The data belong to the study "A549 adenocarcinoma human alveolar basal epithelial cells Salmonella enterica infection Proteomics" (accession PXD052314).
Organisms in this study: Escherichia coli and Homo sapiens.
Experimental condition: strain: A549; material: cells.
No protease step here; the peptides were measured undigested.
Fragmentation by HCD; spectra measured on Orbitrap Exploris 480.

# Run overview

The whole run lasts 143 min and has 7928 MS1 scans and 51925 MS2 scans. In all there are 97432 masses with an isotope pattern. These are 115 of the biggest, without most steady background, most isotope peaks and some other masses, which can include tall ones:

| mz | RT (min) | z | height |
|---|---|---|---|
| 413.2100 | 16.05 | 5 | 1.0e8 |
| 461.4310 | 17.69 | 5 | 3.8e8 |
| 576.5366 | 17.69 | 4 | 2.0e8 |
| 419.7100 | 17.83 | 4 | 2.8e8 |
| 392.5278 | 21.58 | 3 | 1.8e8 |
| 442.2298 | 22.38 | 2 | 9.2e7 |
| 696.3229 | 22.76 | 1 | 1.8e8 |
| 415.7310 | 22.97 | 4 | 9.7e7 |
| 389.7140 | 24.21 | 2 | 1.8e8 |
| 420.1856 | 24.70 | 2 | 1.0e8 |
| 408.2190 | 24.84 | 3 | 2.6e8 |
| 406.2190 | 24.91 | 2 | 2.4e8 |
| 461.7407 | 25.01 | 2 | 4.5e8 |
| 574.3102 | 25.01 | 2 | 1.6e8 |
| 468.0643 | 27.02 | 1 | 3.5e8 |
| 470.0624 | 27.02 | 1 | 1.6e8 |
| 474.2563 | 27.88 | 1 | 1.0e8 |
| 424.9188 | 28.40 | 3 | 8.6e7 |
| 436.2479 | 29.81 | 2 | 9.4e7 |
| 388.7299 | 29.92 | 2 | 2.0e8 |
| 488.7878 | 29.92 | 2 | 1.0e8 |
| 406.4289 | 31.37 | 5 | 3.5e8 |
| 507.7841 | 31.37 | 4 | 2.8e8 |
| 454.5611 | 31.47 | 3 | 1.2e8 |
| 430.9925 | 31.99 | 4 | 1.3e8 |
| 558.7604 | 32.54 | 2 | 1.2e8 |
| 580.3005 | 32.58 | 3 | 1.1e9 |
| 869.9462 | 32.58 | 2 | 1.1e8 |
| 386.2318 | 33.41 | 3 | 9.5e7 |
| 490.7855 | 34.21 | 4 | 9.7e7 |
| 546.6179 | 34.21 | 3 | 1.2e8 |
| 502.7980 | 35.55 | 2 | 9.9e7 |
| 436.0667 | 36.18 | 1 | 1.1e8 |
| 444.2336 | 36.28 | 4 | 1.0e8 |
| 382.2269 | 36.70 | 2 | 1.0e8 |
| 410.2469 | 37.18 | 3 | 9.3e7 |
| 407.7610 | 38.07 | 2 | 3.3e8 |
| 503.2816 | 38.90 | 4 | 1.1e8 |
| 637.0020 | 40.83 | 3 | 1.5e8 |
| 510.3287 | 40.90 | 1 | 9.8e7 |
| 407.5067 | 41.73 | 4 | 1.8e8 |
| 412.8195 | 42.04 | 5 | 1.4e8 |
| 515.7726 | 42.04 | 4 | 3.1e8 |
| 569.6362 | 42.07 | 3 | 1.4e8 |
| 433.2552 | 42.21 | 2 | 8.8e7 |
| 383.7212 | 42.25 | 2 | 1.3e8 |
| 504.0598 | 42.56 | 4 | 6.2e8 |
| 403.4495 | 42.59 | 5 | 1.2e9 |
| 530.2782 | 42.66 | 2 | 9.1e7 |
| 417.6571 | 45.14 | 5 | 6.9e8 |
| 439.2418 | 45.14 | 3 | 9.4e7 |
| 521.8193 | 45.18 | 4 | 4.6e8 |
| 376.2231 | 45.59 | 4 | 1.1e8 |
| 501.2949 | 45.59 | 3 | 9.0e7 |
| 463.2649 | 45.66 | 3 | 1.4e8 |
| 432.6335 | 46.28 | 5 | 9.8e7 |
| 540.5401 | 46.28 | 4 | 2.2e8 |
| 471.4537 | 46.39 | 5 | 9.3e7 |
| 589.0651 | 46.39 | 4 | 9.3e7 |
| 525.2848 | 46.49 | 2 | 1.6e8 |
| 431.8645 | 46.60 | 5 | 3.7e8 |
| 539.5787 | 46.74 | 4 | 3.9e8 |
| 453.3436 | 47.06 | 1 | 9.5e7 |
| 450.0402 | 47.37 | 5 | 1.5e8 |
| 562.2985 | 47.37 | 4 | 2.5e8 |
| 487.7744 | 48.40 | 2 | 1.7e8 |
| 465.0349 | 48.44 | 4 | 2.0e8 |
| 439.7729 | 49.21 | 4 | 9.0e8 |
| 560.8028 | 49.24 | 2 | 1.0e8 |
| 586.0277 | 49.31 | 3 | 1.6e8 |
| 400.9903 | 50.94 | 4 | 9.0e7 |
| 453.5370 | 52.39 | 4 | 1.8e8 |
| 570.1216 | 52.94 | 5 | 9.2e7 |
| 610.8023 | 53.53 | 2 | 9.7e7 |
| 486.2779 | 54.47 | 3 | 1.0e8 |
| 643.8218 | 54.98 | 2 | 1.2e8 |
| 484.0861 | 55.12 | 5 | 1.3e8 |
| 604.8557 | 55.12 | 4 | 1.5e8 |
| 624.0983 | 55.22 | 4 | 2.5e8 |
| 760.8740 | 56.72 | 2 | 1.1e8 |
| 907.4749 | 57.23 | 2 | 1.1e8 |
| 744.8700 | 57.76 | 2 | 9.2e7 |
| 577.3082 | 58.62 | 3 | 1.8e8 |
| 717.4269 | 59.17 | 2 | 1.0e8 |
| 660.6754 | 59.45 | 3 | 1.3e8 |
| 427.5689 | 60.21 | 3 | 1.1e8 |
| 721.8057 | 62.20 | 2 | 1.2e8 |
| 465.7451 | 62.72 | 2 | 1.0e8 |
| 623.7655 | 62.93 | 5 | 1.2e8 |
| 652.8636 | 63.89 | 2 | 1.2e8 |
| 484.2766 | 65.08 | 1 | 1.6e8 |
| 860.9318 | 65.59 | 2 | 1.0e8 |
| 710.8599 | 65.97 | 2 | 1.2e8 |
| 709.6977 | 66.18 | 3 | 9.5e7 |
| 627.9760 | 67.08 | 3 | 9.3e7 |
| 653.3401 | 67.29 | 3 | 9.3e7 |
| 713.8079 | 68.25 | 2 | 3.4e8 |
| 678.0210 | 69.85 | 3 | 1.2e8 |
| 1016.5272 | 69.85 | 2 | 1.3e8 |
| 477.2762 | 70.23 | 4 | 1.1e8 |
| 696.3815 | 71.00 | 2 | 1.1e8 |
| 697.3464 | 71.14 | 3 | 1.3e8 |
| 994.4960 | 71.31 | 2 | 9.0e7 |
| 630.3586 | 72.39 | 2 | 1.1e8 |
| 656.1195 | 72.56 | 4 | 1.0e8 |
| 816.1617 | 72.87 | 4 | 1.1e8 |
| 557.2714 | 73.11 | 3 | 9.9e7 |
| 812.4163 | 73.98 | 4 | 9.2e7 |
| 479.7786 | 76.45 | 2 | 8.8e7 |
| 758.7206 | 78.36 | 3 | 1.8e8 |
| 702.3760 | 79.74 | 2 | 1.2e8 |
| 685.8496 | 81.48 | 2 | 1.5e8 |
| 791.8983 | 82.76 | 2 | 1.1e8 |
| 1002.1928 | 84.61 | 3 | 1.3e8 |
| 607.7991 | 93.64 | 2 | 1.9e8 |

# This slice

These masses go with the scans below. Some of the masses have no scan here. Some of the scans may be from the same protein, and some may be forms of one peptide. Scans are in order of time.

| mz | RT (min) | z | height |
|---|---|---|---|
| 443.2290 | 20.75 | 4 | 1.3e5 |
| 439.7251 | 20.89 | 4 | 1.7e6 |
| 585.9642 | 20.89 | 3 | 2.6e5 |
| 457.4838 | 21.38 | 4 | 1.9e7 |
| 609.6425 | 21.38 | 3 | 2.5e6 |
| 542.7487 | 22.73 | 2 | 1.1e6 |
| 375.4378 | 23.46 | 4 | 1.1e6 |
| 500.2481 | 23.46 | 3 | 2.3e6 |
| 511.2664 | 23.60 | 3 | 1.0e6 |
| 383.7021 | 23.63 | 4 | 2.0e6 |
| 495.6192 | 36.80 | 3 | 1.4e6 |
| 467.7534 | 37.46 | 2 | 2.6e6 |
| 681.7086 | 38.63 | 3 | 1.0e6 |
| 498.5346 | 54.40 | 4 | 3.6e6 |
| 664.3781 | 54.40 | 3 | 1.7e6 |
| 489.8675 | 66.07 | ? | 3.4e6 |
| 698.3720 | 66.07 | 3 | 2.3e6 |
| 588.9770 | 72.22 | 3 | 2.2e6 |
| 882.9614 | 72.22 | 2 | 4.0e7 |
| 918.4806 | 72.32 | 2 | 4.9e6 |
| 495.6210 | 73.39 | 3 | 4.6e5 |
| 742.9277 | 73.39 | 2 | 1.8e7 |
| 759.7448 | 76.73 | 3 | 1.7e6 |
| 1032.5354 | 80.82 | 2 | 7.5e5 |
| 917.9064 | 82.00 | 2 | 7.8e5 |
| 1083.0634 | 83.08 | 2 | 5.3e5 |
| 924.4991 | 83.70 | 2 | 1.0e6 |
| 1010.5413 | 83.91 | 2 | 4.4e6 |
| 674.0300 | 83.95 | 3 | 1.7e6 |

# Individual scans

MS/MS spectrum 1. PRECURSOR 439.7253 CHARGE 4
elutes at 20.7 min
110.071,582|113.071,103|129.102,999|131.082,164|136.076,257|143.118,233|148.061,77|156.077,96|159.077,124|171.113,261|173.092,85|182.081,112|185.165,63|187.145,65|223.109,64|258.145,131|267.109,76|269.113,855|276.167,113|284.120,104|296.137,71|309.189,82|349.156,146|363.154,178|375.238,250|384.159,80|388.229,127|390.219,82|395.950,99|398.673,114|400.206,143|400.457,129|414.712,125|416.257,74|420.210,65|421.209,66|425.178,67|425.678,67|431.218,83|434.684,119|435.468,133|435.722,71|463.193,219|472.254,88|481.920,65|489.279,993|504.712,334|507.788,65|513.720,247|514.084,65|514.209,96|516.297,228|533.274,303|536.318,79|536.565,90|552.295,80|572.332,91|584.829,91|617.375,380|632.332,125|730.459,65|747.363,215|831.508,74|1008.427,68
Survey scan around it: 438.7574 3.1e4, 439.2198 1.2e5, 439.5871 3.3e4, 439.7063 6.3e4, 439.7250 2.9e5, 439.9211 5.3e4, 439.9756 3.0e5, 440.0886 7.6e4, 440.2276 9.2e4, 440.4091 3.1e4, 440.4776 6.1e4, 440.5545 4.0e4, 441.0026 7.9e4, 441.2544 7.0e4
Fragment assignments: {"y2": 276.167, "y3": 375.238, "y4": 489.279, "y5": 617.375, "y5^2+": 309.189, "y6": 730.459, "y7": 831.508, "y7^2+": 416.257, "y9^2+": 516.297, "y10^2+": 584.829, "y10^3+": 390.219, "y13^3+": 533.274, "y13^4+": 400.206, "b2": 159.077, "b3": 296.137, "b4": 425.178, "b6^2+": 363.154, "b7^2+": 398.673, "b8^2+": 463.193, "b9^2+": 513.720, "y4-NH3": 472.254, "y9-NH3^2+": 507.788, "b9-H2O": 1008.427, "b9-H2O^2+": 504.712, "a2": 131.082, "precursor-NH3^4+": 435.468, "HE internal": 267.109, "Imm-H": 110.071, "Imm-Y": 136.076, "y13^4+ 13C": 400.457, "precursor-NH3^4+ 13C": 435.722}
Sequences that fit:
- GTHEYHAETIKNVRT, confident
Protein: Pyruvate kinase PKM (PKM, P14618)

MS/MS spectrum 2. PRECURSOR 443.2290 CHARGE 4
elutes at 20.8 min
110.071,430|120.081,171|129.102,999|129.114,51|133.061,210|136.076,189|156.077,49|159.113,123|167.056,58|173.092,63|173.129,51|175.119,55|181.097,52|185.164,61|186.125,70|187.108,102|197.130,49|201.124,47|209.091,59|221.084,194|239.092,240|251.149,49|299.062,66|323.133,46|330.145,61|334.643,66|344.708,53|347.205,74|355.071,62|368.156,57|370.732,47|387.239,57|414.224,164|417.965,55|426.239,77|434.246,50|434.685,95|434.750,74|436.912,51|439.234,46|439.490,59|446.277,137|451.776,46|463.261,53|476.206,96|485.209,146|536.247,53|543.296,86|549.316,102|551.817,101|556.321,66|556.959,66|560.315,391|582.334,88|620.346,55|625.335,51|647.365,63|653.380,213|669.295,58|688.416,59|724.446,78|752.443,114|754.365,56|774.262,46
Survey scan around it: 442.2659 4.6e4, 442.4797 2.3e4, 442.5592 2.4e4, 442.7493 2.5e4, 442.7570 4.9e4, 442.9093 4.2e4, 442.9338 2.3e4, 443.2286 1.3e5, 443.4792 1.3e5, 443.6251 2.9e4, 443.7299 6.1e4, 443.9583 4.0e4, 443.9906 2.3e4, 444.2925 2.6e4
Fragment assignments: {"y3": 347.205, "y4": 446.277, "y5": 560.315, "y6": 688.416, "y6^2+": 344.708, "y8^2+": 451.776, "y10^2+": 551.817, "y11^2+": 620.346, "y14^3+": 556.959, "y14^4+": 417.965, "b3": 368.156, "b5^2+": 334.643, "b7^2+": 434.685, "b8^2+": 485.209, "y2-H2O": 173.092, "y5-NH3": 543.296, "b8-H2O^2+": 476.206, "Imm-H": 110.071, "Imm-R": 129.114, "Imm-Y": 136.076}
Sequences that fit:
- THEYHAETIKNVRTA, confident
Protein: Pyruvate kinase PKM (PKM, P14618)

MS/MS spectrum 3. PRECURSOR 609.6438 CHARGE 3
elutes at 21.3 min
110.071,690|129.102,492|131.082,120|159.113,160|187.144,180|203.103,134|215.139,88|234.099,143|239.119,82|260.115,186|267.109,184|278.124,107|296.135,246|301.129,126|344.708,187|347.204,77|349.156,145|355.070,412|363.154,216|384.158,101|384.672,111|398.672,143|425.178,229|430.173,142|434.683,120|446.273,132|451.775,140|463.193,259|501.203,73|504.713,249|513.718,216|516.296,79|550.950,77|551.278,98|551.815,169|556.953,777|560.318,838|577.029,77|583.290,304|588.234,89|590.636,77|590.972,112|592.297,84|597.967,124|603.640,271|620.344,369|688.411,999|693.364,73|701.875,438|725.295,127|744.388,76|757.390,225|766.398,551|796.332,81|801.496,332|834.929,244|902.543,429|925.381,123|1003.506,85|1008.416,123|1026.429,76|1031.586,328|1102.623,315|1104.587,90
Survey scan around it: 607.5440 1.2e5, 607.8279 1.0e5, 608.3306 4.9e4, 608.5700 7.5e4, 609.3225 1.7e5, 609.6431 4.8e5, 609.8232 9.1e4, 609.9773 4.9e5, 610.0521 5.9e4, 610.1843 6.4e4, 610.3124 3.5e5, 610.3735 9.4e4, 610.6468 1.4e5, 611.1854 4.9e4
Compared with scan 2, this peptide measures about 57.02 Da heavier. Recurring here: scan 2's y4, y5, y6, y6^2+, y8^2+, y10^2+, y11^2+ and y14^3+. Shifted by that mass, divided by the ion's charge: scan 2's b3 to 425.178 (b4 here), b5^2+ to 363.154 (b6^2+ here), b7^2+ to 463.193 (b8^2+ here), b8^2+ to 513.718 (b9^2+ here).
Fragment assignments: {"y3": 347.204, "y4": 446.273, "y5": 560.318, "y6": 688.411, "y6^2+": 344.708, "y7": 801.496, "y8": 902.543, "y8^2+": 451.775, "y9": 1031.586, "y9^2+": 516.296, "y10": 1102.623, "y10^2+": 551.815, "y11^2+": 620.344, "y12^2+": 701.875, "y13^2+": 766.398, "y14^2+": 834.929, "y14^3+": 556.953, "y15^3+": 590.636, "b3": 296.135, "b4": 425.178, "b6": 725.295, "b6^2+": 363.154, "b7": 796.332, "b7^2+": 398.672, "b8": 925.381, "b8^2+": 463.193, "b9": 1026.429, "b9^2+": 513.718, "y12-NH3^2+": 693.364, "y13-H2O^2+": 757.390, "b3-H2O": 278.124, "b9-H2O": 1008.416, "b9-H2O^2+": 504.713, "a2": 131.082, "precursor-H2O^3+": 603.640, "TI-CO internal": 187.144, "TI internal": 215.139, "HE internal": 267.109, "YH internal": 301.129, "HEY internal": 430.173, "Imm-H": 110.071, "y15^3+ 13C": 590.972}
Sequences that fit:
- GTHEYHAETIKNVRTA, confident
Protein: Pyruvate kinase PKM (PKM, P14618)

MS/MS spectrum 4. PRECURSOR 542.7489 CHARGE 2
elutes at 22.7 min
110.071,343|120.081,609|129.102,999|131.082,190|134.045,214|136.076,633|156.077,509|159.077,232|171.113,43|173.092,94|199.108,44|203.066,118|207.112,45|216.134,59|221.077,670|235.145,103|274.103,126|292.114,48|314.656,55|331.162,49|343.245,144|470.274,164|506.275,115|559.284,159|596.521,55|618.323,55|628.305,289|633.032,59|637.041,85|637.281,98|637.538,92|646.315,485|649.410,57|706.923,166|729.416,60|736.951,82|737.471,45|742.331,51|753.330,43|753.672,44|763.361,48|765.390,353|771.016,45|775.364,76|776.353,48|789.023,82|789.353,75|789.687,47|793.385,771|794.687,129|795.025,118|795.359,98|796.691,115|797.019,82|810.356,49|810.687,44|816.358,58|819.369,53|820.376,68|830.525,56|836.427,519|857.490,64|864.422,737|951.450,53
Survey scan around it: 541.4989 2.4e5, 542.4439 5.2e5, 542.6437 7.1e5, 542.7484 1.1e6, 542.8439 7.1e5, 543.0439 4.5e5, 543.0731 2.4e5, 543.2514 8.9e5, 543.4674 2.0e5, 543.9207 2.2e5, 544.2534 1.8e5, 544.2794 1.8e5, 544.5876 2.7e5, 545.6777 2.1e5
Fragment assignments: {"y1": 134.045, "y2": 221.077, "y3": 292.114, "b5": 559.284, "b6": 646.315, "b7": 793.385, "b8": 864.422, "b9": 951.450, "y2-H2O": 203.066, "y3-H2O": 274.103, "b6-H2O": 628.305, "b6-H2O^2+": 314.656, "b7-NH3": 776.353, "a6": 618.323, "a7": 765.390, "a8": 836.427, "Imm-F": 120.081}
Sequences that fit:
- RTATESFASD, confident
Protein: Pyruvate kinase PKM (PKM, P14618)

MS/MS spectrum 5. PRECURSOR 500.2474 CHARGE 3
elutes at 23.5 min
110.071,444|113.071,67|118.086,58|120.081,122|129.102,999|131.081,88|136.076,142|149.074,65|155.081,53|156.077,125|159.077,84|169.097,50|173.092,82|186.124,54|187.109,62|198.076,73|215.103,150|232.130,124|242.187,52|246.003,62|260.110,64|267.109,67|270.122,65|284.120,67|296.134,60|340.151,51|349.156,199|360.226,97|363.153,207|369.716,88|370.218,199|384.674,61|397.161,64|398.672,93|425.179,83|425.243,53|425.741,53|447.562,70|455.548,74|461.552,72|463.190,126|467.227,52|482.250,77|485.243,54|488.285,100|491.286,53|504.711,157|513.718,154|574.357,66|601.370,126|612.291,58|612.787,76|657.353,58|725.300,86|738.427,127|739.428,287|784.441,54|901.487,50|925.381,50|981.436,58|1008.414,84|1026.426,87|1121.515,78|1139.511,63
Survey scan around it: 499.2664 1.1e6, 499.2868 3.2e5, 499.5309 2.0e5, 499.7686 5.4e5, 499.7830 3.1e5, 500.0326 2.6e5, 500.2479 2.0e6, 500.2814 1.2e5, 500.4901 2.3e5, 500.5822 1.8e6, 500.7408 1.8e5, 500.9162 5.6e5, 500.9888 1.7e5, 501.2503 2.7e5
Relative to scan 1, the neutral mass is about 257.15 Da lighter. Recurring here: scan 1's b2, b3, b4, b6^2+, b7^2+, b8^2+ and b9^2+. Shifted by that mass: scan 1's y3 to 118.086 (y1 here), y4 to 232.130 (y2 here), y5 to 360.226 (y3 here), y7 to 574.357 (y5 here).
Fragment assignments: {"y1": 118.086, "y2": 232.130, "y3": 360.226, "y5": 574.357, "b2": 159.077, "b3": 296.134, "b4": 425.179, "b6": 725.300, "b6^2+": 363.153, "b7^2+": 398.672, "b8": 925.381, "b8^2+": 463.190, "b9": 1026.426, "b9^2+": 513.718, "b10": 1139.511, "y2-NH3": 215.103, "b9-H2O": 1008.414, "b9-H2O^2+": 504.711, "a2": 131.081, "Imm-H": 110.071, "Imm-Y": 136.076}
Sequences that fit:
- GTHEYHAETIKNV, confident
Protein: Pyruvate kinase PKM (PKM, P14618)

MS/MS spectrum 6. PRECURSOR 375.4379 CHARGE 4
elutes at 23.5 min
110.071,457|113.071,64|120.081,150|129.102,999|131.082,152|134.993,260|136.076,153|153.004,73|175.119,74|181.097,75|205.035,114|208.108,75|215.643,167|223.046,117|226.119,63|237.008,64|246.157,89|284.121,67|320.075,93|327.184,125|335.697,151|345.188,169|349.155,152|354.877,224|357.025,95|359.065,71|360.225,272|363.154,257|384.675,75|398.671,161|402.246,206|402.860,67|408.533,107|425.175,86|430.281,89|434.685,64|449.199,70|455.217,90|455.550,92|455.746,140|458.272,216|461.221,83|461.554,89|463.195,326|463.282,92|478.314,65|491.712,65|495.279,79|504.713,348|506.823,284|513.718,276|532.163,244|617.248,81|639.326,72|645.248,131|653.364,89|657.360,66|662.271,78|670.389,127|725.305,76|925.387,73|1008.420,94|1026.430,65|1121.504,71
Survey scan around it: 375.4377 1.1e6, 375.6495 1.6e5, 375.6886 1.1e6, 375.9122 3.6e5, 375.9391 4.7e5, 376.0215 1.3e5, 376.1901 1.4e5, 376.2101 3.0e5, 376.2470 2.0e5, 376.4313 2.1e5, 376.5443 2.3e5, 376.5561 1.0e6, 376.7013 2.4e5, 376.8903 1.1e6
Same neutral mass as scan 5, in a different charge state and at about the same time. The peaks in common include that scan's b6, b6^2+, b7^2+, b8, b8^2+, b9, b9^2+ and y3.
Fragment assignments: {"y3": 360.225, "b4": 425.175, "b6": 725.305, "b6^2+": 363.154, "b7^2+": 398.671, "b8": 925.387, "b8^2+": 463.195, "b9": 1026.430, "b9^2+": 513.718, "b12^3+": 461.221, "b9-H2O": 1008.420, "b9-H2O^2+": 504.713, "b10-H2O": 1121.504, "a2": 131.082, "Imm-H": 110.071, "Imm-Y": 136.076, "b12^3+ 13C": 461.554}
Sequences that fit:
- GTHEYHAETIKNV, confident
Protein: Pyruvate kinase PKM (PKM, P14618)

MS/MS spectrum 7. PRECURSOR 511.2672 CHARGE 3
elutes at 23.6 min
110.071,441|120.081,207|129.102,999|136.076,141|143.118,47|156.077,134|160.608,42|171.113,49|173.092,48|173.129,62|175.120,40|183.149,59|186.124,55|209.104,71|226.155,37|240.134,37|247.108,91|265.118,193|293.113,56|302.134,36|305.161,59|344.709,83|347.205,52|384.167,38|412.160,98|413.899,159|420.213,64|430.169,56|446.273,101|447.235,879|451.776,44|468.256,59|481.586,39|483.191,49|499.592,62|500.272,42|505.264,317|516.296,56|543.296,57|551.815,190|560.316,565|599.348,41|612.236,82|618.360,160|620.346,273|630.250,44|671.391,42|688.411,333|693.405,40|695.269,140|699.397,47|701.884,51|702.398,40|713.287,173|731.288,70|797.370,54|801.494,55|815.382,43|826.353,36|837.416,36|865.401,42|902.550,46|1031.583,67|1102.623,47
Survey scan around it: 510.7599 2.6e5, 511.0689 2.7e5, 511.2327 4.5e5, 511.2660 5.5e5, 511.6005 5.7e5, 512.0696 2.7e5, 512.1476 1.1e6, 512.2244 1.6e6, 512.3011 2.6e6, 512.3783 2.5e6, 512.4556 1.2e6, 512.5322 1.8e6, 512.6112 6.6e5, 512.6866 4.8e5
Compared with scan 2, the neutral mass is about 238.11 Da lighter. Recurring here: that scan's y3, y4, y5, y6, y6^2+, y8^2+, y10^2+ and y11^2+.
Fragment assignments: {"y3": 347.205, "y4": 446.273, "y5": 560.316, "y6": 688.411, "y6^2+": 344.709, "y7": 801.494, "y8": 902.550, "y8^2+": 451.776, "y9": 1031.583, "y9^2+": 516.296, "y10": 1102.623, "y10^2+": 551.815, "y11^2+": 620.346, "y11^3+": 413.899, "y12^2+": 701.884, "y12^3+": 468.256, "b2": 293.113, "b3": 430.169, "b5": 630.250, "y2-H2O": 173.092, "y5-NH3": 543.296, "y6-NH3": 671.391, "b3-H2O": 412.160, "b5-H2O": 612.236, "b6-H2O": 713.287, "a2": 265.118, "precursor-H2O^3+": 505.264, "HA internal": 209.104, "AET internal": 302.134, "Imm-H": 110.071, "Imm-Y": 136.076}
Sequences that fit:
- EYHAETIKNVRTA, confident
Protein: Pyruvate kinase PKM (PKM, P14618)

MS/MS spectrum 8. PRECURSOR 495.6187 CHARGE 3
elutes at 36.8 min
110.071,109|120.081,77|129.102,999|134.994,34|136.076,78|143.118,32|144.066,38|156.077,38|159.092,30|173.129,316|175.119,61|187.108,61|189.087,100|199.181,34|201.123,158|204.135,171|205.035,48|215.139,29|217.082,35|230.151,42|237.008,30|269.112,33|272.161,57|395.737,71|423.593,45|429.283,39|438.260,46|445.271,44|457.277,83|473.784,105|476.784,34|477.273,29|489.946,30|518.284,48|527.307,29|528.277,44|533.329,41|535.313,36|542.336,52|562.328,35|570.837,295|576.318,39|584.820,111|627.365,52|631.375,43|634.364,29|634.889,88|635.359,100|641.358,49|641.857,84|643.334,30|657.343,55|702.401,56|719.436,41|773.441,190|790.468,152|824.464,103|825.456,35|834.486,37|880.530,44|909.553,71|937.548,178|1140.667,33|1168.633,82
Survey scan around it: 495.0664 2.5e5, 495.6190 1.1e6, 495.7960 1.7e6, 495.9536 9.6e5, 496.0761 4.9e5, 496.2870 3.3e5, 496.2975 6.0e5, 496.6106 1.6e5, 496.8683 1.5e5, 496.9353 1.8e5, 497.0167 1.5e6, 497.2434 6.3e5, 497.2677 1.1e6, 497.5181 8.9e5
Fragment assignments: {"y2": 204.135, "y8^2+": 429.283, "y10^2+": 542.336, "y11": 1140.667, "y11^2+": 570.837, "y12^2+": 634.889, "y12^3+": 423.593, "y13^3+": 457.277, "b2": 217.082, "b10^2+": 528.277, "b11": 1168.633, "b11^2+": 584.820, "b12^2+": 641.358, "y2-NH3": 187.108, "y10-H2O^2+": 533.329, "y11-NH3^2+": 562.328, "a2": 189.087, "precursor-NH3^3+": 489.946}
Sequences that fit:
- DTKGPEIRTGLIKG, confident
Protein: Pyruvate kinase PKM (PKM, P14618)
Looks chimeric with: TVAAIFRGR, 2+, precursor 495.80. Ions: y1 175.119, b2 201.123, b3 272.161, y4 535.313, y6 719.436, y7 790.468

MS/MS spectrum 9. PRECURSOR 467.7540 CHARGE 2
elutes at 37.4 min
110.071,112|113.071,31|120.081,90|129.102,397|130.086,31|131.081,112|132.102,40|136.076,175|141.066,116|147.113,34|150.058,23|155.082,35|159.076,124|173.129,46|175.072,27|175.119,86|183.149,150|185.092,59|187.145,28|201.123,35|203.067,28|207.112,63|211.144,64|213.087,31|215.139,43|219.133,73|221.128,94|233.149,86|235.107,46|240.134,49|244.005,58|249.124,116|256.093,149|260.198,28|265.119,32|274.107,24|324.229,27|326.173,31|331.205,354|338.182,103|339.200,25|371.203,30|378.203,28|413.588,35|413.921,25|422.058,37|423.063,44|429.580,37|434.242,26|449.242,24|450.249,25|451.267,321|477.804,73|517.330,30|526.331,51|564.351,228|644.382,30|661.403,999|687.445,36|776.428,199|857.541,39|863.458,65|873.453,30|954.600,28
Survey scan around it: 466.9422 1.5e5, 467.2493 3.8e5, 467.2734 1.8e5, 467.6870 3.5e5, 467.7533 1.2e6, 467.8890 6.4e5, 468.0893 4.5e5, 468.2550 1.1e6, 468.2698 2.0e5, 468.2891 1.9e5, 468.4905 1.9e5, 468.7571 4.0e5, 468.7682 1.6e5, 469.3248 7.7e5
Fragment assignments: {"y1": 175.119, "y2": 338.182, "y3": 451.267, "y4": 564.351, "y5": 661.403, "y5^2+": 331.205, "y6": 776.428, "y7": 863.458, "b2": 159.076, "b3": 274.107, "y3-NH3": 434.242, "y5-NH3": 644.382, "b2-H2O": 141.066, "b3-H2O": 256.093, "a2": 131.081, "SD-CO internal": 175.072, "PI-CO internal": 183.149, "DP-CO internal": 185.092, "SD internal": 203.067, "PI internal": 211.144, "DP internal": 213.087, "PIL internal": 324.229, "DPI internal": 326.173, "Imm-Y": 136.076}
Sequences that fit:
- ASDPILYR, confident
Protein: Pyruvate kinase PKM (PKM, P14618)

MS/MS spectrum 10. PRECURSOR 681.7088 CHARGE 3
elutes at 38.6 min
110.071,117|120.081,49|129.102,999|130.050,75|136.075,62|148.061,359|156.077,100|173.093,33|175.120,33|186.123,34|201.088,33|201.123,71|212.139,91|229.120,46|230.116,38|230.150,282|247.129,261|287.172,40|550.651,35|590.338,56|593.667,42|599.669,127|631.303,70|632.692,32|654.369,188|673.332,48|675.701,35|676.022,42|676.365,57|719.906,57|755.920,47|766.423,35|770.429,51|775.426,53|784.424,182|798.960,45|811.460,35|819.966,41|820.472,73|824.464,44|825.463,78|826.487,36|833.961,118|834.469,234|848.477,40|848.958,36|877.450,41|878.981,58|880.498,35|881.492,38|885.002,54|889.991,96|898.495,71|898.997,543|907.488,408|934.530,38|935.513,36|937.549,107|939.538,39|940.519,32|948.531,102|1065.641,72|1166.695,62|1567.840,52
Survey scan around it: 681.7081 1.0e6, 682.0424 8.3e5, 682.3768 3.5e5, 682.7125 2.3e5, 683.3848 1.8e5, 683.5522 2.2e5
Fragment assignments: {"y1": 148.061, "y2": 247.129, "y17^2+": 878.981, "y18^2+": 907.488, "b2": 230.150, "b3": 287.172, "b9": 940.519, "b11": 1166.695, "b16^2+": 798.960, "b17^2+": 834.469, "b18^2+": 898.997, "b19^2+": 948.531, "y1-H2O": 130.050, "y2-H2O": 229.120, "b2-H2O": 212.139, "b17-H2O^2+": 825.463, "b18-H2O^2+": 889.991, "precursor-H2O^3+": 675.701, "TA internal": 173.093, "KG internal": 186.123, "AE internal": 201.088}
Sequences that fit:
- TKGPEIRTGLIKGSGTAEVE, probable
Protein: Pyruvate kinase PKM (PKM, P14618)

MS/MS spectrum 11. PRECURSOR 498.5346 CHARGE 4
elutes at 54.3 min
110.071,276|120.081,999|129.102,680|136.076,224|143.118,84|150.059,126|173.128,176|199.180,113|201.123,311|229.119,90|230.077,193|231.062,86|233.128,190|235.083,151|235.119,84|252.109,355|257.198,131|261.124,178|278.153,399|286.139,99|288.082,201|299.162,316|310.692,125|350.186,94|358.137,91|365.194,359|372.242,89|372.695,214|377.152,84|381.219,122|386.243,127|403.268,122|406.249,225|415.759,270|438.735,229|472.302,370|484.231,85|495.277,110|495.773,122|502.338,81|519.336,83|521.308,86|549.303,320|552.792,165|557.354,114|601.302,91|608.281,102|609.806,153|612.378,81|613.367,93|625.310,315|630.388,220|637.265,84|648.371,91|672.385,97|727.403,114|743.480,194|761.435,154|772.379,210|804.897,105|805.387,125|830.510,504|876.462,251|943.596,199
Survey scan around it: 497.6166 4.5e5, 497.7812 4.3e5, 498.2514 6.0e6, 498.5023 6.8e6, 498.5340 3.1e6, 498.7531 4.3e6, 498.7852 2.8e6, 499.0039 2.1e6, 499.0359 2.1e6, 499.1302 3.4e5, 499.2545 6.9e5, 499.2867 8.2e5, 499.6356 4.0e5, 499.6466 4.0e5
Fragment assignments: {"y3": 403.268, "y4": 502.338, "y5": 630.388, "y6": 743.480, "y6^2+": 372.242, "y7": 830.510, "y7^2+": 415.759, "y8": 943.596, "y8^2+": 472.302, "y10^2+": 557.354, "y12^2+": 672.385, "b4": 386.243, "b5": 549.303, "b6": 648.371, "y1-H2O": 129.102, "y5-NH3": 613.367, "a5": 521.308, "DGL internal": 286.139, "DDG internal": 288.082, "Imm-Y": 136.076}
Sequences that fit:
- GSKIYVDDGLISLQVKQK, confident
Protein: Pyruvate kinase PKM (PKM, P14618)
Looks chimeric with: LNHPYFNDLDNQIKKM, 4+, precursor 498.25. Ions: y1 150.059, y2 278.153, b3 365.194, y3 406.249, y4 519.336, b5 625.310, y6 761.435, b6 772.379, y7 876.462

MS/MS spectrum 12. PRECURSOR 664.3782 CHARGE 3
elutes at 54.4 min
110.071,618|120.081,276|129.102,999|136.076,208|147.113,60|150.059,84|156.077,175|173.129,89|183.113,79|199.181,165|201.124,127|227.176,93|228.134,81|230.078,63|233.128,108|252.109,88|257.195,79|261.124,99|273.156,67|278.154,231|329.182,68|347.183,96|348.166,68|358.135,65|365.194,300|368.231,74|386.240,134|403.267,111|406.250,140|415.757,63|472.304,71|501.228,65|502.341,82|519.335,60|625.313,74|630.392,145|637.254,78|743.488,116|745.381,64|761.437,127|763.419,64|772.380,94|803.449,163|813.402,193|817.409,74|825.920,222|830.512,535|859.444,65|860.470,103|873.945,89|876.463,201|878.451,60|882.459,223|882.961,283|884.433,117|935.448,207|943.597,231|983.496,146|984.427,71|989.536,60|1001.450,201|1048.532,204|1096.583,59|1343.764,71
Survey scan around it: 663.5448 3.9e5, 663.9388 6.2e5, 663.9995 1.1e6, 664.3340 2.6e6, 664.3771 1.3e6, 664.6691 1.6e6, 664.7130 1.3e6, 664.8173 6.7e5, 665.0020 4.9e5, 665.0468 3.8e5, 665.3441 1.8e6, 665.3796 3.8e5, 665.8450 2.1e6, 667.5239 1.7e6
Same neutral mass as scan 11, in a different charge state and at about the same time. The peaks in common include scan 11's y3, y4, y5, y6, y7, y7^2+, y8 and y8^2+.
Fragment assignments: {"y1": 147.113, "y3": 403.267, "y4": 502.341, "y5": 630.392, "y6": 743.488, "y7": 830.512, "y7^2+": 415.757, "y8": 943.597, "y8^2+": 472.304, "y12": 1343.764, "y14^2+": 803.449, "b3": 273.156, "b4": 386.240, "b9": 935.448, "b10": 1048.532, "y1-H2O": 129.102, "b4-H2O": 368.231, "SLQ internal": 329.182, "Imm-Y": 136.076}
Sequences that fit:
- GSKIYVDDGLISLQVKQK, confident
Protein: Pyruvate kinase PKM (PKM, P14618)
Looks chimeric with: LNHPYFNDLDNQIKKM, 3+, precursor 664.00. Ions: y1 150.059, b2 228.134, y2 278.154, b3 365.194, y3 406.250, y4 519.335, b5 625.313, y6 761.437, b6 772.380, y7 876.463, b8 1001.450

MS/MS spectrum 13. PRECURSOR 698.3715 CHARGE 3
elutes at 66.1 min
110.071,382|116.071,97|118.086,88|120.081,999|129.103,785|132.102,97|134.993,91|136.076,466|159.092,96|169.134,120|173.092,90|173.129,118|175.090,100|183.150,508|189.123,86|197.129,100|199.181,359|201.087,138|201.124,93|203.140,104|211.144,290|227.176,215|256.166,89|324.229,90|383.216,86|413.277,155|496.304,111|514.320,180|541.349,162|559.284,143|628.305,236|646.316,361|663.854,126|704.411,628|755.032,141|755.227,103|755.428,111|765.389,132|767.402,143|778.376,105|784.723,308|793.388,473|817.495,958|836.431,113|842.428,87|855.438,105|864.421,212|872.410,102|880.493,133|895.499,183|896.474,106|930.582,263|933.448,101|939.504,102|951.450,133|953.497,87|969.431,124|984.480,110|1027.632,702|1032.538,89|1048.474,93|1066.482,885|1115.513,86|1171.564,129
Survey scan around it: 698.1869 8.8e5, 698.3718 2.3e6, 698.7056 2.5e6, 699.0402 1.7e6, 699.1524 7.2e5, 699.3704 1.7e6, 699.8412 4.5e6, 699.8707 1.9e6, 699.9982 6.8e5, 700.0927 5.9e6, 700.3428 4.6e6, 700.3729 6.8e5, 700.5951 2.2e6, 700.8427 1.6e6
Compared with scan 4, this peptide measures about 1008.61 Da heavier. Recurring here: scan 4's b5, b6, b7, b8 and b9.
Fragment assignments: {"y1": 118.086, "y2": 189.123, "y5": 541.349, "y6": 704.411, "y7": 817.495, "y8": 930.582, "y9": 1027.632, "y9^2+": 514.320, "b5": 559.284, "b6": 646.316, "b7": 793.388, "b8": 864.421, "b9": 951.450, "b10": 1066.482, "b6-H2O": 628.305, "b9-H2O": 933.448, "b10-H2O": 1048.474, "a7": 765.389, "a8": 836.431, "PV-CO internal": 169.134, "TA internal": 173.092, "PI-CO internal": 183.150, "PV internal": 197.129, "IL-CO internal": 199.181, "PI internal": 211.144, "IL internal": 227.176, "PIL internal": 324.229, "Imm-F": 120.081, "Imm-Y": 136.076}
Sequences that fit:
- RTATESFASDPILYRPVAV, confident
Protein: Pyruvate kinase PKM (PKM, P14618)

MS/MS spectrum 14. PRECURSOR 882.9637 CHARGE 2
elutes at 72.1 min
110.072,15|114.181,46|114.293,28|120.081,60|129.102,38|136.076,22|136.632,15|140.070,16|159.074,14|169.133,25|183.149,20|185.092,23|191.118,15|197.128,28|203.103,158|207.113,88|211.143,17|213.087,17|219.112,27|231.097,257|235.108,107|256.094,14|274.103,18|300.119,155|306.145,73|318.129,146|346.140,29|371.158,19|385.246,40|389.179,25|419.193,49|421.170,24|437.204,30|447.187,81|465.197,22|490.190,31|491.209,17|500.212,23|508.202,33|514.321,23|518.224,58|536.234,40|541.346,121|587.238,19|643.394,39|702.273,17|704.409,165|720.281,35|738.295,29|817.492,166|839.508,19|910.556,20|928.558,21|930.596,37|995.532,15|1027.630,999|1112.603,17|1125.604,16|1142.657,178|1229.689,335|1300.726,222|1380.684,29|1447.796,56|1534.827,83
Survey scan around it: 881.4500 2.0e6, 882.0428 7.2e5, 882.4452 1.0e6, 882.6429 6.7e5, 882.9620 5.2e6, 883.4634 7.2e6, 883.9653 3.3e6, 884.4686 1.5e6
Relative to scan 13, the neutral mass is about 328.18 Da lighter. Shared peaks include that scan's y5, y6, y7, y9 and y9^2+. Moved by the same mass: scan 13's b5 to 231.097 (b2 here), b6 to 318.129 (b3 here), b7 to 465.197 (b4 here), b8 to 536.234 (b5 here), b10 to 738.295 (b7 here).
Fragment assignments: {"y4": 385.246, "y5": 541.346, "y6": 704.409, "y7": 817.492, "y9": 1027.630, "y9^2+": 514.321, "y10": 1142.657, "y11": 1229.689, "y12": 1300.726, "y13": 1447.796, "y14": 1534.827, "b2": 231.097, "b3": 318.129, "b4": 465.197, "b5": 536.234, "b7": 738.295, "b12": 1380.684, "b2-H2O": 213.087, "b3-H2O": 300.119, "b4-H2O": 447.187, "b5-H2O": 518.224, "b7-H2O": 720.281, "a2": 203.103, "a4": 437.204, "PV-CO internal": 169.133, "PI-CO internal": 183.149, "FA-CO internal": 191.118, "PV internal": 197.128, "SF-CO internal": 207.113, "PI internal": 211.143, "FA internal": 219.112, "SF internal": 235.108, "ASD-H2O internal": 256.094, "ASD internal": 274.103, "SFA internal": 306.145, "ASDP internal": 371.158, "FASD internal": 421.170, "PILYR internal": 643.394, "Imm-F": 120.081, "Imm-Y": 136.076}
Sequences that fit:
- TESFASDPILYRPVAV, confident
Protein: Pyruvate kinase PKM (PKM, P14618)

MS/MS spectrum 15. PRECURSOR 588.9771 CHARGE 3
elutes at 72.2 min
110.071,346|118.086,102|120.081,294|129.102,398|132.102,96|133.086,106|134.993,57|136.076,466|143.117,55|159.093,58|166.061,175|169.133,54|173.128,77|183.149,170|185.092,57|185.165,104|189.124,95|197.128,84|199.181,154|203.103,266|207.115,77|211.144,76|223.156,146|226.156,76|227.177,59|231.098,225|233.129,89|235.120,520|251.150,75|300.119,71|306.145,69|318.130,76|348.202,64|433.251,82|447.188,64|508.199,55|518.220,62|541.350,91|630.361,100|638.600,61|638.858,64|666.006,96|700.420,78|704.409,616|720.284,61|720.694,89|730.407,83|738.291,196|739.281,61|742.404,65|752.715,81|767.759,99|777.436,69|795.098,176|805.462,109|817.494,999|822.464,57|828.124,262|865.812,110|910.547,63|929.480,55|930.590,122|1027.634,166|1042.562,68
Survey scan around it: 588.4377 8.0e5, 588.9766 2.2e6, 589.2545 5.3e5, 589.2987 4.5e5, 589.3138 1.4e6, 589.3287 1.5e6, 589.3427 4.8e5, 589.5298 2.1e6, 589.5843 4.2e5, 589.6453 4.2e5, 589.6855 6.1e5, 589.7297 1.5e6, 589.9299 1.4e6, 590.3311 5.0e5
The same neutral mass as scan 14, in a different charge state and at about the same time. Shared peaks include that scan's b2, b3, b7, y5, y6, y7 and y9.
Fragment assignments: {"y1": 118.086, "y2": 189.124, "y5": 541.350, "y6": 704.409, "y7": 817.494, "y9": 1027.634, "b2": 231.098, "b3": 318.130, "b7": 738.291, "b3-H2O": 300.119, "b4-H2O": 447.188, "b5-H2O": 518.220, "b7-H2O": 720.284, "a2": 203.103, "PV-CO internal": 169.133, "PI-CO internal": 183.149, "PV internal": 197.128, "IL-CO internal": 199.181, "PI internal": 211.144, "IL internal": 227.177, "SFA internal": 306.145, "Imm-F": 120.081, "Imm-Y": 136.076}
Sequences that fit:
- TESFASDPILYRPVAV, confident
Protein: Pyruvate kinase PKM (PKM, P14618)

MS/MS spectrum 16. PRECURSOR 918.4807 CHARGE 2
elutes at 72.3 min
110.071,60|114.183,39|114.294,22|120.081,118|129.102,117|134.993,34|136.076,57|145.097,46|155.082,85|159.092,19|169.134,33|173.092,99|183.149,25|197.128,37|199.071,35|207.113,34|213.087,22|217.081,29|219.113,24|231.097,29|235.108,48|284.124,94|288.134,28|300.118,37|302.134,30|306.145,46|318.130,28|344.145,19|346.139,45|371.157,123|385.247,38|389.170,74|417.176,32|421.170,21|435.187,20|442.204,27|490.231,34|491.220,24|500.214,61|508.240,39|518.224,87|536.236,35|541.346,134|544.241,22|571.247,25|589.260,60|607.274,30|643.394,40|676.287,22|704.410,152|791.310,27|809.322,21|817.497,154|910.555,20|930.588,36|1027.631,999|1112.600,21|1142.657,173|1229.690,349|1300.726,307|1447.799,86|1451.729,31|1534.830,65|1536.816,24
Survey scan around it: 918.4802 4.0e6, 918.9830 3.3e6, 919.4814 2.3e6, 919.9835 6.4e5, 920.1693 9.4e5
Compared with scan 14, the neutral mass is about 71.03 Da heavier. Shared peaks include scan 14's y6, y7, y9, y10, y11, y12, y13 and y14. Moved by the same mass: scan 14's b2 to 302.134 (b3 here), b3 to 389.170 (b4 here), b4 to 536.236 (b5 here), b5 to 607.274 (b6 here), b12 to 1451.729 (b13 here).
Fragment assignments: {"y4": 385.247, "y5": 541.346, "y6": 704.410, "y7": 817.497, "y9": 1027.631, "y10": 1142.657, "y11": 1229.690, "y12": 1300.726, "y13": 1447.799, "y14": 1534.830, "b2": 173.092, "b3": 302.134, "b4": 389.170, "b5": 536.236, "b6": 607.274, "b13": 1451.729, "b2-H2O": 155.082, "b3-H2O": 284.124, "b4-H2O": 371.157, "b5-H2O": 518.224, "b6-H2O": 589.260, "a2": 145.097, "a5": 508.240, "PV-CO internal": 169.134, "PV internal": 197.128, "ES-H2O internal": 199.071, "SF-CO internal": 207.113, "DP internal": 213.087, "ES internal": 217.081, "FA internal": 219.113, "TE internal": 231.097, "SF internal": 235.108, "SFA-H2O internal": 288.134, "SDP internal": 300.118, "SFA internal": 306.145, "TES internal": 318.130, "FASD internal": 421.170, "ESFA internal": 435.187, "PILYR internal": 643.394, "Imm-F": 120.081, "Imm-Y": 136.076}
Sequences that fit:
- ATESFASDPILYRPVAV, confident
Protein: Pyruvate kinase PKM (PKM, P14618)

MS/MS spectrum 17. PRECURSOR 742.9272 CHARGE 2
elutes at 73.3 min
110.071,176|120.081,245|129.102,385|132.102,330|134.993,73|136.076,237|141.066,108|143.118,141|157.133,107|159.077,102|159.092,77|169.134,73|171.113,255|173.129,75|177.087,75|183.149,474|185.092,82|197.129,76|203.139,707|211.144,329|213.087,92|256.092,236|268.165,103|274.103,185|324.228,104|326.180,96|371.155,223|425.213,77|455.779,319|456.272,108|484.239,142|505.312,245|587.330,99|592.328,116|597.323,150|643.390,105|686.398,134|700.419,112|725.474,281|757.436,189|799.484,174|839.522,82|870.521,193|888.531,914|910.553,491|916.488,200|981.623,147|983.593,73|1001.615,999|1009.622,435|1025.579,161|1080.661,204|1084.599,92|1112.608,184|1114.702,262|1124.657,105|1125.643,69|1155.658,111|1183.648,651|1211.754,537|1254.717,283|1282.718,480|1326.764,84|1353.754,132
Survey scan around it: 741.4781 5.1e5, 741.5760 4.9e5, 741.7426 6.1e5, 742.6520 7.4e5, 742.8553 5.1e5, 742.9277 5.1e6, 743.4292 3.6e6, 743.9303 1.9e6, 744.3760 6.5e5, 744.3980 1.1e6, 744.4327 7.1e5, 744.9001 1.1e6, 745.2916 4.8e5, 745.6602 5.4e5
Relative to scan 9, this peptide measures about 550.35 Da heavier. Recurring here: scan 9's b2 and b3. Moved by the same mass: scan 9's y1 to 725.474 (y7 here), y2 to 888.531 (y8 here), y3 to 1001.615 (y9 here), y4 to 1114.702 (y10 here), y5 to 1211.754 (y11 here).
Fragment assignments: {"y1": 132.102, "y2": 203.139, "y7": 725.474, "y8": 888.531, "y9": 1001.615, "y10": 1114.702, "y11": 1211.754, "b2": 159.077, "b3": 274.103, "b4": 371.155, "b5": 484.239, "b6": 597.323, "b8": 916.488, "b10": 1112.608, "b11": 1183.648, "b11^2+": 592.328, "b12": 1282.718, "b13": 1353.754, "b2-H2O": 141.066, "b3-H2O": 256.092, "a11": 1155.658, "a12": 1254.717, "VA-CO internal": 143.118, "PV-CO internal": 169.134, "VA internal": 171.113, "PI-CO internal": 183.149, "DP-CO internal": 185.092, "PV internal": 197.129, "PI internal": 211.144, "DP internal": 213.087, "PVA internal": 268.165, "PIL internal": 324.228, "PILYR internal": 643.390, "Imm-Y": 136.076}
Sequences that fit:
- ASDPILYRPVAVAL, confident
Protein: Pyruvate kinase PKM (PKM, P14618)

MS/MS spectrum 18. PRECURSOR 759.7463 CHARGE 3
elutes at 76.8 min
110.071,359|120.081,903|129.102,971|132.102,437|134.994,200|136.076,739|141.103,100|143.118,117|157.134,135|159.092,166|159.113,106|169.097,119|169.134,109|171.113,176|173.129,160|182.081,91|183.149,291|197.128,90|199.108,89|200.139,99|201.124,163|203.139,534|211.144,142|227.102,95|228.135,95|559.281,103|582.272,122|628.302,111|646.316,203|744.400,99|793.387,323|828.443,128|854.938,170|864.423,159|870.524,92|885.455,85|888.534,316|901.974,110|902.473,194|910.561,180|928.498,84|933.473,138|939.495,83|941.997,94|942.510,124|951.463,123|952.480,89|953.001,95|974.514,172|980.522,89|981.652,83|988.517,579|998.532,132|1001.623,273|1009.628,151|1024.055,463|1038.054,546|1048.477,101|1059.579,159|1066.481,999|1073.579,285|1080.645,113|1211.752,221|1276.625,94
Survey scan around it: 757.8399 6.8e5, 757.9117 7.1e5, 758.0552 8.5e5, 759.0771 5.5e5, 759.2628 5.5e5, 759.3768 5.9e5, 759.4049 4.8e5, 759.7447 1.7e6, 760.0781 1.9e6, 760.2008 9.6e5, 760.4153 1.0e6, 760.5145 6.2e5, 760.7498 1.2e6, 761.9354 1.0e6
Relative to scan 13, this peptide measures about 184.12 Da heavier. Recurring here: scan 13's b5, b6, b7, b8, b9 and b10. Moved by the same mass: scan 13's y6 to 888.534 (y8 here), y7 to 1001.623 (y9 here), y9 to 1211.752 (y11 here).
Fragment assignments: {"y1": 132.102, "y2": 203.139, "y8": 888.534, "y9": 1001.623, "y11": 1211.752, "b5": 559.281, "b6": 646.316, "b7": 793.387, "b8": 864.423, "b9": 951.463, "b10": 1066.481, "b11^2+": 582.272, "b12": 1276.625, "b15^2+": 854.938, "b17^2+": 953.001, "b18^2+": 988.517, "b19^2+": 1038.054, "b20^2+": 1073.579, "b6-H2O": 628.302, "b10-H2O": 1048.477, "VA-CO internal": 143.118, "PV-CO internal": 169.134, "VA internal": 171.113, "PI-CO internal": 183.149, "PV internal": 197.128, "PI internal": 211.144, "Imm-F": 120.081, "Imm-Y": 136.076}
Sequences that fit:
- RTATESFASDPILYRPVAVAL, confident
Protein: Pyruvate kinase PKM (PKM, P14618)

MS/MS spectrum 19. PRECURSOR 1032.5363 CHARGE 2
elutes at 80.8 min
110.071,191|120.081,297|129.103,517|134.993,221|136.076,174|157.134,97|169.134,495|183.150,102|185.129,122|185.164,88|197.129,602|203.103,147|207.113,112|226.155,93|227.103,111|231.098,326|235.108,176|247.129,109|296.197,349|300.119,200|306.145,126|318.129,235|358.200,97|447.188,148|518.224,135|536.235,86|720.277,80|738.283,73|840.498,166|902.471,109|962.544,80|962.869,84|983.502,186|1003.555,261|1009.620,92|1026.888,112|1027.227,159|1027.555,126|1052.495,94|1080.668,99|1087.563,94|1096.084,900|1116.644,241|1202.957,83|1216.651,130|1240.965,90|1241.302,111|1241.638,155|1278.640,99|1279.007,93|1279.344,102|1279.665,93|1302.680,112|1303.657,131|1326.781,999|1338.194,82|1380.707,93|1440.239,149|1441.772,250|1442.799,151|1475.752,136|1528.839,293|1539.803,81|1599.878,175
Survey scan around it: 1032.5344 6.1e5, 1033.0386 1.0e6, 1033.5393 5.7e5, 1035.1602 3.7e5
Against scan 14, the neutral mass is about 299.15 Da heavier. Recurring here: scan 14's b2, b3 and b5. Moved by the same mass: that scan's y5 to 840.498 (y8 here), y6 to 1003.555 (y9 here), y7 to 1116.644 (y10 here), y9 to 1326.781 (y12 here), y11 to 1528.839 (y14 here).
Fragment assignments: {"y2": 247.129, "y8": 840.498, "y9": 1003.555, "y10": 1116.644, "y12": 1326.781, "y14": 1528.839, "y15": 1599.878, "b2": 231.098, "b3": 318.129, "b5": 536.235, "b3-H2O": 300.119, "b4-H2O": 447.188, "b5-H2O": 518.224, "a2": 203.103, "SFA internal": 306.145, "Imm-F": 120.081, "Imm-Y": 136.076}
Sequences that fit:
- TESFASDPILYRPVAVALD, confident
Protein: Pyruvate kinase PKM (PKM, P14618)

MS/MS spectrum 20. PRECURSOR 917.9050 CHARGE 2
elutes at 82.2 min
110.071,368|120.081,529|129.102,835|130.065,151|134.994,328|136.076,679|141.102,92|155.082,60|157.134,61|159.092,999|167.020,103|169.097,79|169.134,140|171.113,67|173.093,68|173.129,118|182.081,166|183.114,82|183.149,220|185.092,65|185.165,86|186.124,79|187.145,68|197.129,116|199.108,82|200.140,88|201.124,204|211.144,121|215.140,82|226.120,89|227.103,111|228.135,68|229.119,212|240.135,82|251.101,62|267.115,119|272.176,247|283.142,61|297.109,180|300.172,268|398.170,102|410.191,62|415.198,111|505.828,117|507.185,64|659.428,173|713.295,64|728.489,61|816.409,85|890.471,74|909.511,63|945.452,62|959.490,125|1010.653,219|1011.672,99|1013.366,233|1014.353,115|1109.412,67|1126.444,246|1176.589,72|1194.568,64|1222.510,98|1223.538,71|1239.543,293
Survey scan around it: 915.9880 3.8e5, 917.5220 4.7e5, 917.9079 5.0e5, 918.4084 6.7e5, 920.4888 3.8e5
Fragment assignments: {"y1": 182.081, "y2": 297.109, "y3": 410.191, "b8": 1013.366, "b8^2+": 507.185, "b9": 1126.444, "b10": 1239.543, "b9-NH3": 1109.412, "b10-NH3": 1222.510, "a2": 267.115, "WLD internal": 415.198, "Imm-Y": 136.076, "Imm-W": 159.092}
Sequences that fit:
- YMEKCDENILWLDY, probable
Protein: Pyruvate kinase PKM (PKM, P14618)

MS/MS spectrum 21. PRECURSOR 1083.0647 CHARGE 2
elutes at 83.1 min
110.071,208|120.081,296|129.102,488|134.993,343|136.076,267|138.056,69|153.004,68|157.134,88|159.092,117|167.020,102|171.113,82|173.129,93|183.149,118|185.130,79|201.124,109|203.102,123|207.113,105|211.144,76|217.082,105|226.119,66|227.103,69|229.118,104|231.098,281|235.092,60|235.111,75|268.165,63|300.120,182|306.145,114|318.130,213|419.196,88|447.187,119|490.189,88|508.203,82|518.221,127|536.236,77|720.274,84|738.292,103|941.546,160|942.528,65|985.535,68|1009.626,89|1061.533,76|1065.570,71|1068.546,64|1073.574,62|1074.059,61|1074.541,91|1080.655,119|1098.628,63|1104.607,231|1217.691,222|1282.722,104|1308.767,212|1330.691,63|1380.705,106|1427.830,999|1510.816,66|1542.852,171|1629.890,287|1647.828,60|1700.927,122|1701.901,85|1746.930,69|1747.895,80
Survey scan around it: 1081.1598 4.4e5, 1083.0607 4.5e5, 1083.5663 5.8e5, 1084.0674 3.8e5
Compared with scan 19, the neutral mass is about 101.06 Da heavier. The peaks in common include scan 19's b2, b3 and b5. Shifted by that mass: that scan's y8 to 941.546 (y9 here), y9 to 1104.607 (y10 here), y10 to 1217.691 (y11 here), y12 to 1427.830 (y13 here), y14 to 1629.890 (y15 here).
Fragment assignments: {"y2": 235.092, "y9": 941.546, "y10": 1104.607, "y11": 1217.691, "y13": 1427.830, "y14": 1542.852, "y15": 1629.890, "y16": 1700.927, "b2": 231.098, "b3": 318.130, "b5": 536.236, "b7": 738.292, "b15": 1647.828, "b16": 1746.930, "y2-H2O": 217.082, "b3-H2O": 300.120, "b4-H2O": 447.187, "b5-H2O": 518.221, "b7-H2O": 720.274, "a2": 203.102, "precursor-H2O^2+": 1074.059, "precursor-NH3^2+": 1074.541, "AL-CO internal": 157.134, "VA internal": 171.113, "PI-CO internal": 183.149, "AL internal": 185.130, "LD-CO internal": 201.124, "PI internal": 211.144, "LD internal": 229.118, "PVA internal": 268.165, "SFA internal": 306.145, "Imm-F": 120.081, "Imm-Y": 136.076}
Sequences that fit:
- TESFASDPILYRPVAVALDT, confident
Protein: Pyruvate kinase PKM (PKM, P14618)

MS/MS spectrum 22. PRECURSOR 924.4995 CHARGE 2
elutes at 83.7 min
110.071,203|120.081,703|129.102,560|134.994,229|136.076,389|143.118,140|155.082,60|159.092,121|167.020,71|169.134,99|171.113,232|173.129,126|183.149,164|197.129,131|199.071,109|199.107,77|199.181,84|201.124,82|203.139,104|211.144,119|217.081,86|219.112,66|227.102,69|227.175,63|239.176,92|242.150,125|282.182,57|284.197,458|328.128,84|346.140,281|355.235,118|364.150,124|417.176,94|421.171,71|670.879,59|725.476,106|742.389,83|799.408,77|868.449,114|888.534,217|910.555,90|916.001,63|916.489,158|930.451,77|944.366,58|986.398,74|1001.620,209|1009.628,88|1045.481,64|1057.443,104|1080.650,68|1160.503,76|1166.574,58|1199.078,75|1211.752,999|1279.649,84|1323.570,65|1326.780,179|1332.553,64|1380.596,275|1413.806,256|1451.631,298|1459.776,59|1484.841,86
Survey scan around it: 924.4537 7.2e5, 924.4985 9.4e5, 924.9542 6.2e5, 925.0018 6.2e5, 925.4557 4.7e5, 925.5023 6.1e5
Compared with scan 17, the neutral mass is about 363.14 Da heavier. Shared peaks include scan 17's y2, y7, y8, y9 and y11. Shifted by that mass: that scan's b8 to 1279.649 (b11 here).
Fragment assignments: {"y2": 203.139, "y7": 725.476, "y8": 888.534, "y9": 1001.620, "y11": 1211.752, "y12": 1326.780, "y13": 1413.806, "y14": 1484.841, "b2": 217.081, "b3": 364.150, "b11": 1279.649, "y3-H2O": 284.197, "y4-H2O": 355.235, "b2-H2O": 199.071, "b3-H2O": 346.140, "b4-H2O": 417.176, "precursor-NH3^2+": 916.001, "VA-CO internal": 143.118, "PV-CO internal": 169.134, "VA internal": 171.113, "PI-CO internal": 183.149, "PV internal": 197.129, "IL-CO internal": 199.181, "PI internal": 211.144, "FA internal": 219.112, "IL internal": 227.175, "AVA internal": 242.150, "FASD internal": 421.171, "Imm-F": 120.081, "Imm-Y": 136.076}
Sequences that fit:
- ESFASDPILYRPVAVAL, confident
Protein: Pyruvate kinase PKM (PKM, P14618)

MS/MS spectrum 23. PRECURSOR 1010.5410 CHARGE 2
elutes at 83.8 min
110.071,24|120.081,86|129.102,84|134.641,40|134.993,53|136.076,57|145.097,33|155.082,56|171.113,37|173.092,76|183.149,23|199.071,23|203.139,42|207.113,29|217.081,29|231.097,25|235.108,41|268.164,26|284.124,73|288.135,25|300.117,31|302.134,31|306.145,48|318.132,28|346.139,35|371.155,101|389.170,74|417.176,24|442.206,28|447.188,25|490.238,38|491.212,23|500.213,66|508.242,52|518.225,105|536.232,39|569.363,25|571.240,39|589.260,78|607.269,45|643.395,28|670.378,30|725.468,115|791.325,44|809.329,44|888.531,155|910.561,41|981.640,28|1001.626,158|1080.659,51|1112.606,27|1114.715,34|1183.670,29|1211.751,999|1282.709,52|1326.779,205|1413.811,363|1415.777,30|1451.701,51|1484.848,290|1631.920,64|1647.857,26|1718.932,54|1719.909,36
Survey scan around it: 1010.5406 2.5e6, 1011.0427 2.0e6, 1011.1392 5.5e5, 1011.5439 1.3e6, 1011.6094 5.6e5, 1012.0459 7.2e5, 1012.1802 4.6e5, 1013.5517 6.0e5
Compared with scan 22, the neutral mass is about 172.08 Da heavier. Recurring here: scan 22's y2, y7, y8, y9, y11, y12, y13 and y14. Moved by the same mass: that scan's b2 to 389.170 (b4 here), b3 to 536.232 (b5 here), b11 to 1451.701 (b13 here).
Fragment assignments: {"y2": 203.139, "y6": 569.363, "y7": 725.468, "y8": 888.531, "y9": 1001.626, "y10": 1114.715, "y11": 1211.751, "y12": 1326.779, "y13": 1413.811, "y14": 1484.848, "y15": 1631.920, "y16": 1718.932, "b2": 173.092, "b3": 302.134, "b4": 389.170, "b5": 536.232, "b6": 607.269, "b8": 809.329, "b13": 1451.701, "b15": 1647.857, "b2-H2O": 155.082, "b3-H2O": 284.124, "b4-H2O": 371.155, "b5-H2O": 518.225, "b6-H2O": 589.260, "b8-H2O": 791.325, "a2": 145.097, "a5": 508.242, "VA internal": 171.113, "ES-H2O internal": 199.071, "SF-CO internal": 207.113, "ES internal": 217.081, "TE internal": 231.097, "SF internal": 235.108, "PVA internal": 268.164, "SFA-H2O internal": 288.135, "SDP internal": 300.117, "SFA internal": 306.145, "TES internal": 318.132, "PILYR internal": 643.395, "Imm-F": 120.081, "Imm-Y": 136.076}
Sequences that fit:
- ATESFASDPILYRPVAVAL, confident
Protein: Pyruvate kinase PKM (PKM, P14618)

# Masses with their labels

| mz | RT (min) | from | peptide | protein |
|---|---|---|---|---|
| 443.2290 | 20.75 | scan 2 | THEYHAETIKNVRTA | PKM |
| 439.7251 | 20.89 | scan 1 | GTHEYHAETIKNVRT | PKM |
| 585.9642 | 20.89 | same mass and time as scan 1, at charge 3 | GTHEYHAETIKNVRT | PKM |
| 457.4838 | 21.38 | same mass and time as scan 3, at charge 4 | GTHEYHAETIKNVRTA | PKM |
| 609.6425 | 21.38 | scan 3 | GTHEYHAETIKNVRTA | PKM |
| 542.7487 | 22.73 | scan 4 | RTATESFASD | PKM |
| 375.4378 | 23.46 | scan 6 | GTHEYHAETIKNV | PKM |
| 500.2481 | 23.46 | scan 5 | GTHEYHAETIKNV | PKM |
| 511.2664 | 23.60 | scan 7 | EYHAETIKNVRTA | PKM |
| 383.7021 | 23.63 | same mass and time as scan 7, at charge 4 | EYHAETIKNVRTA | PKM |
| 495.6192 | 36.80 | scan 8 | DTKGPEIRTGLIKG | PKM |
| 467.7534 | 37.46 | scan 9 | ASDPILYR | PKM |
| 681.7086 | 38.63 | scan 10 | TKGPEIRTGLIKGSGTAEVE | PKM |
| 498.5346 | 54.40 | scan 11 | GSKIYVDDGLISLQVKQK | PKM |
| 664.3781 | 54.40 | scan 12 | GSKIYVDDGLISLQVKQK | PKM |
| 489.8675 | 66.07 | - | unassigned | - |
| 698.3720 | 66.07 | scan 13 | RTATESFASDPILYRPVAV | PKM |
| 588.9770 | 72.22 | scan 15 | TESFASDPILYRPVAV | PKM |
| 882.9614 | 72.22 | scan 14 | TESFASDPILYRPVAV | PKM |
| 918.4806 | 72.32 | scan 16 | ATESFASDPILYRPVAV | PKM |
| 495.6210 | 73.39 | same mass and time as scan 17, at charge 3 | ASDPILYRPVAVAL | PKM |
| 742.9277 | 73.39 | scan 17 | ASDPILYRPVAVAL | PKM |
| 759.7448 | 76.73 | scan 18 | RTATESFASDPILYRPVAVAL | PKM |
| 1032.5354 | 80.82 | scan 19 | TESFASDPILYRPVAVALD | PKM |
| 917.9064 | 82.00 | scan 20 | YMEKCDENILWLDY | PKM |
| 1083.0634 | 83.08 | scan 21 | TESFASDPILYRPVAVALDT | PKM |
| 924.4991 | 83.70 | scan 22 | ESFASDPILYRPVAVAL | PKM |
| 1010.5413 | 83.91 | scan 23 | ATESFASDPILYRPVAVAL | PKM |
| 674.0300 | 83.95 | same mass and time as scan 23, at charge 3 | ATESFASDPILYRPVAVAL | PKM |

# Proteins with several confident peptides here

- Scans 1, 2, 3, 4, 5, 6, 7, 8, 9, 10, 11, 12, 13, 14, 15, 16, 17, 18, 19, 20, 21, 22 and 23: 20 peptides of Pyruvate kinase PKM (PKM, P14618). These scans cover residues 79-133, 148-161 and 171-188 of its 531 residues.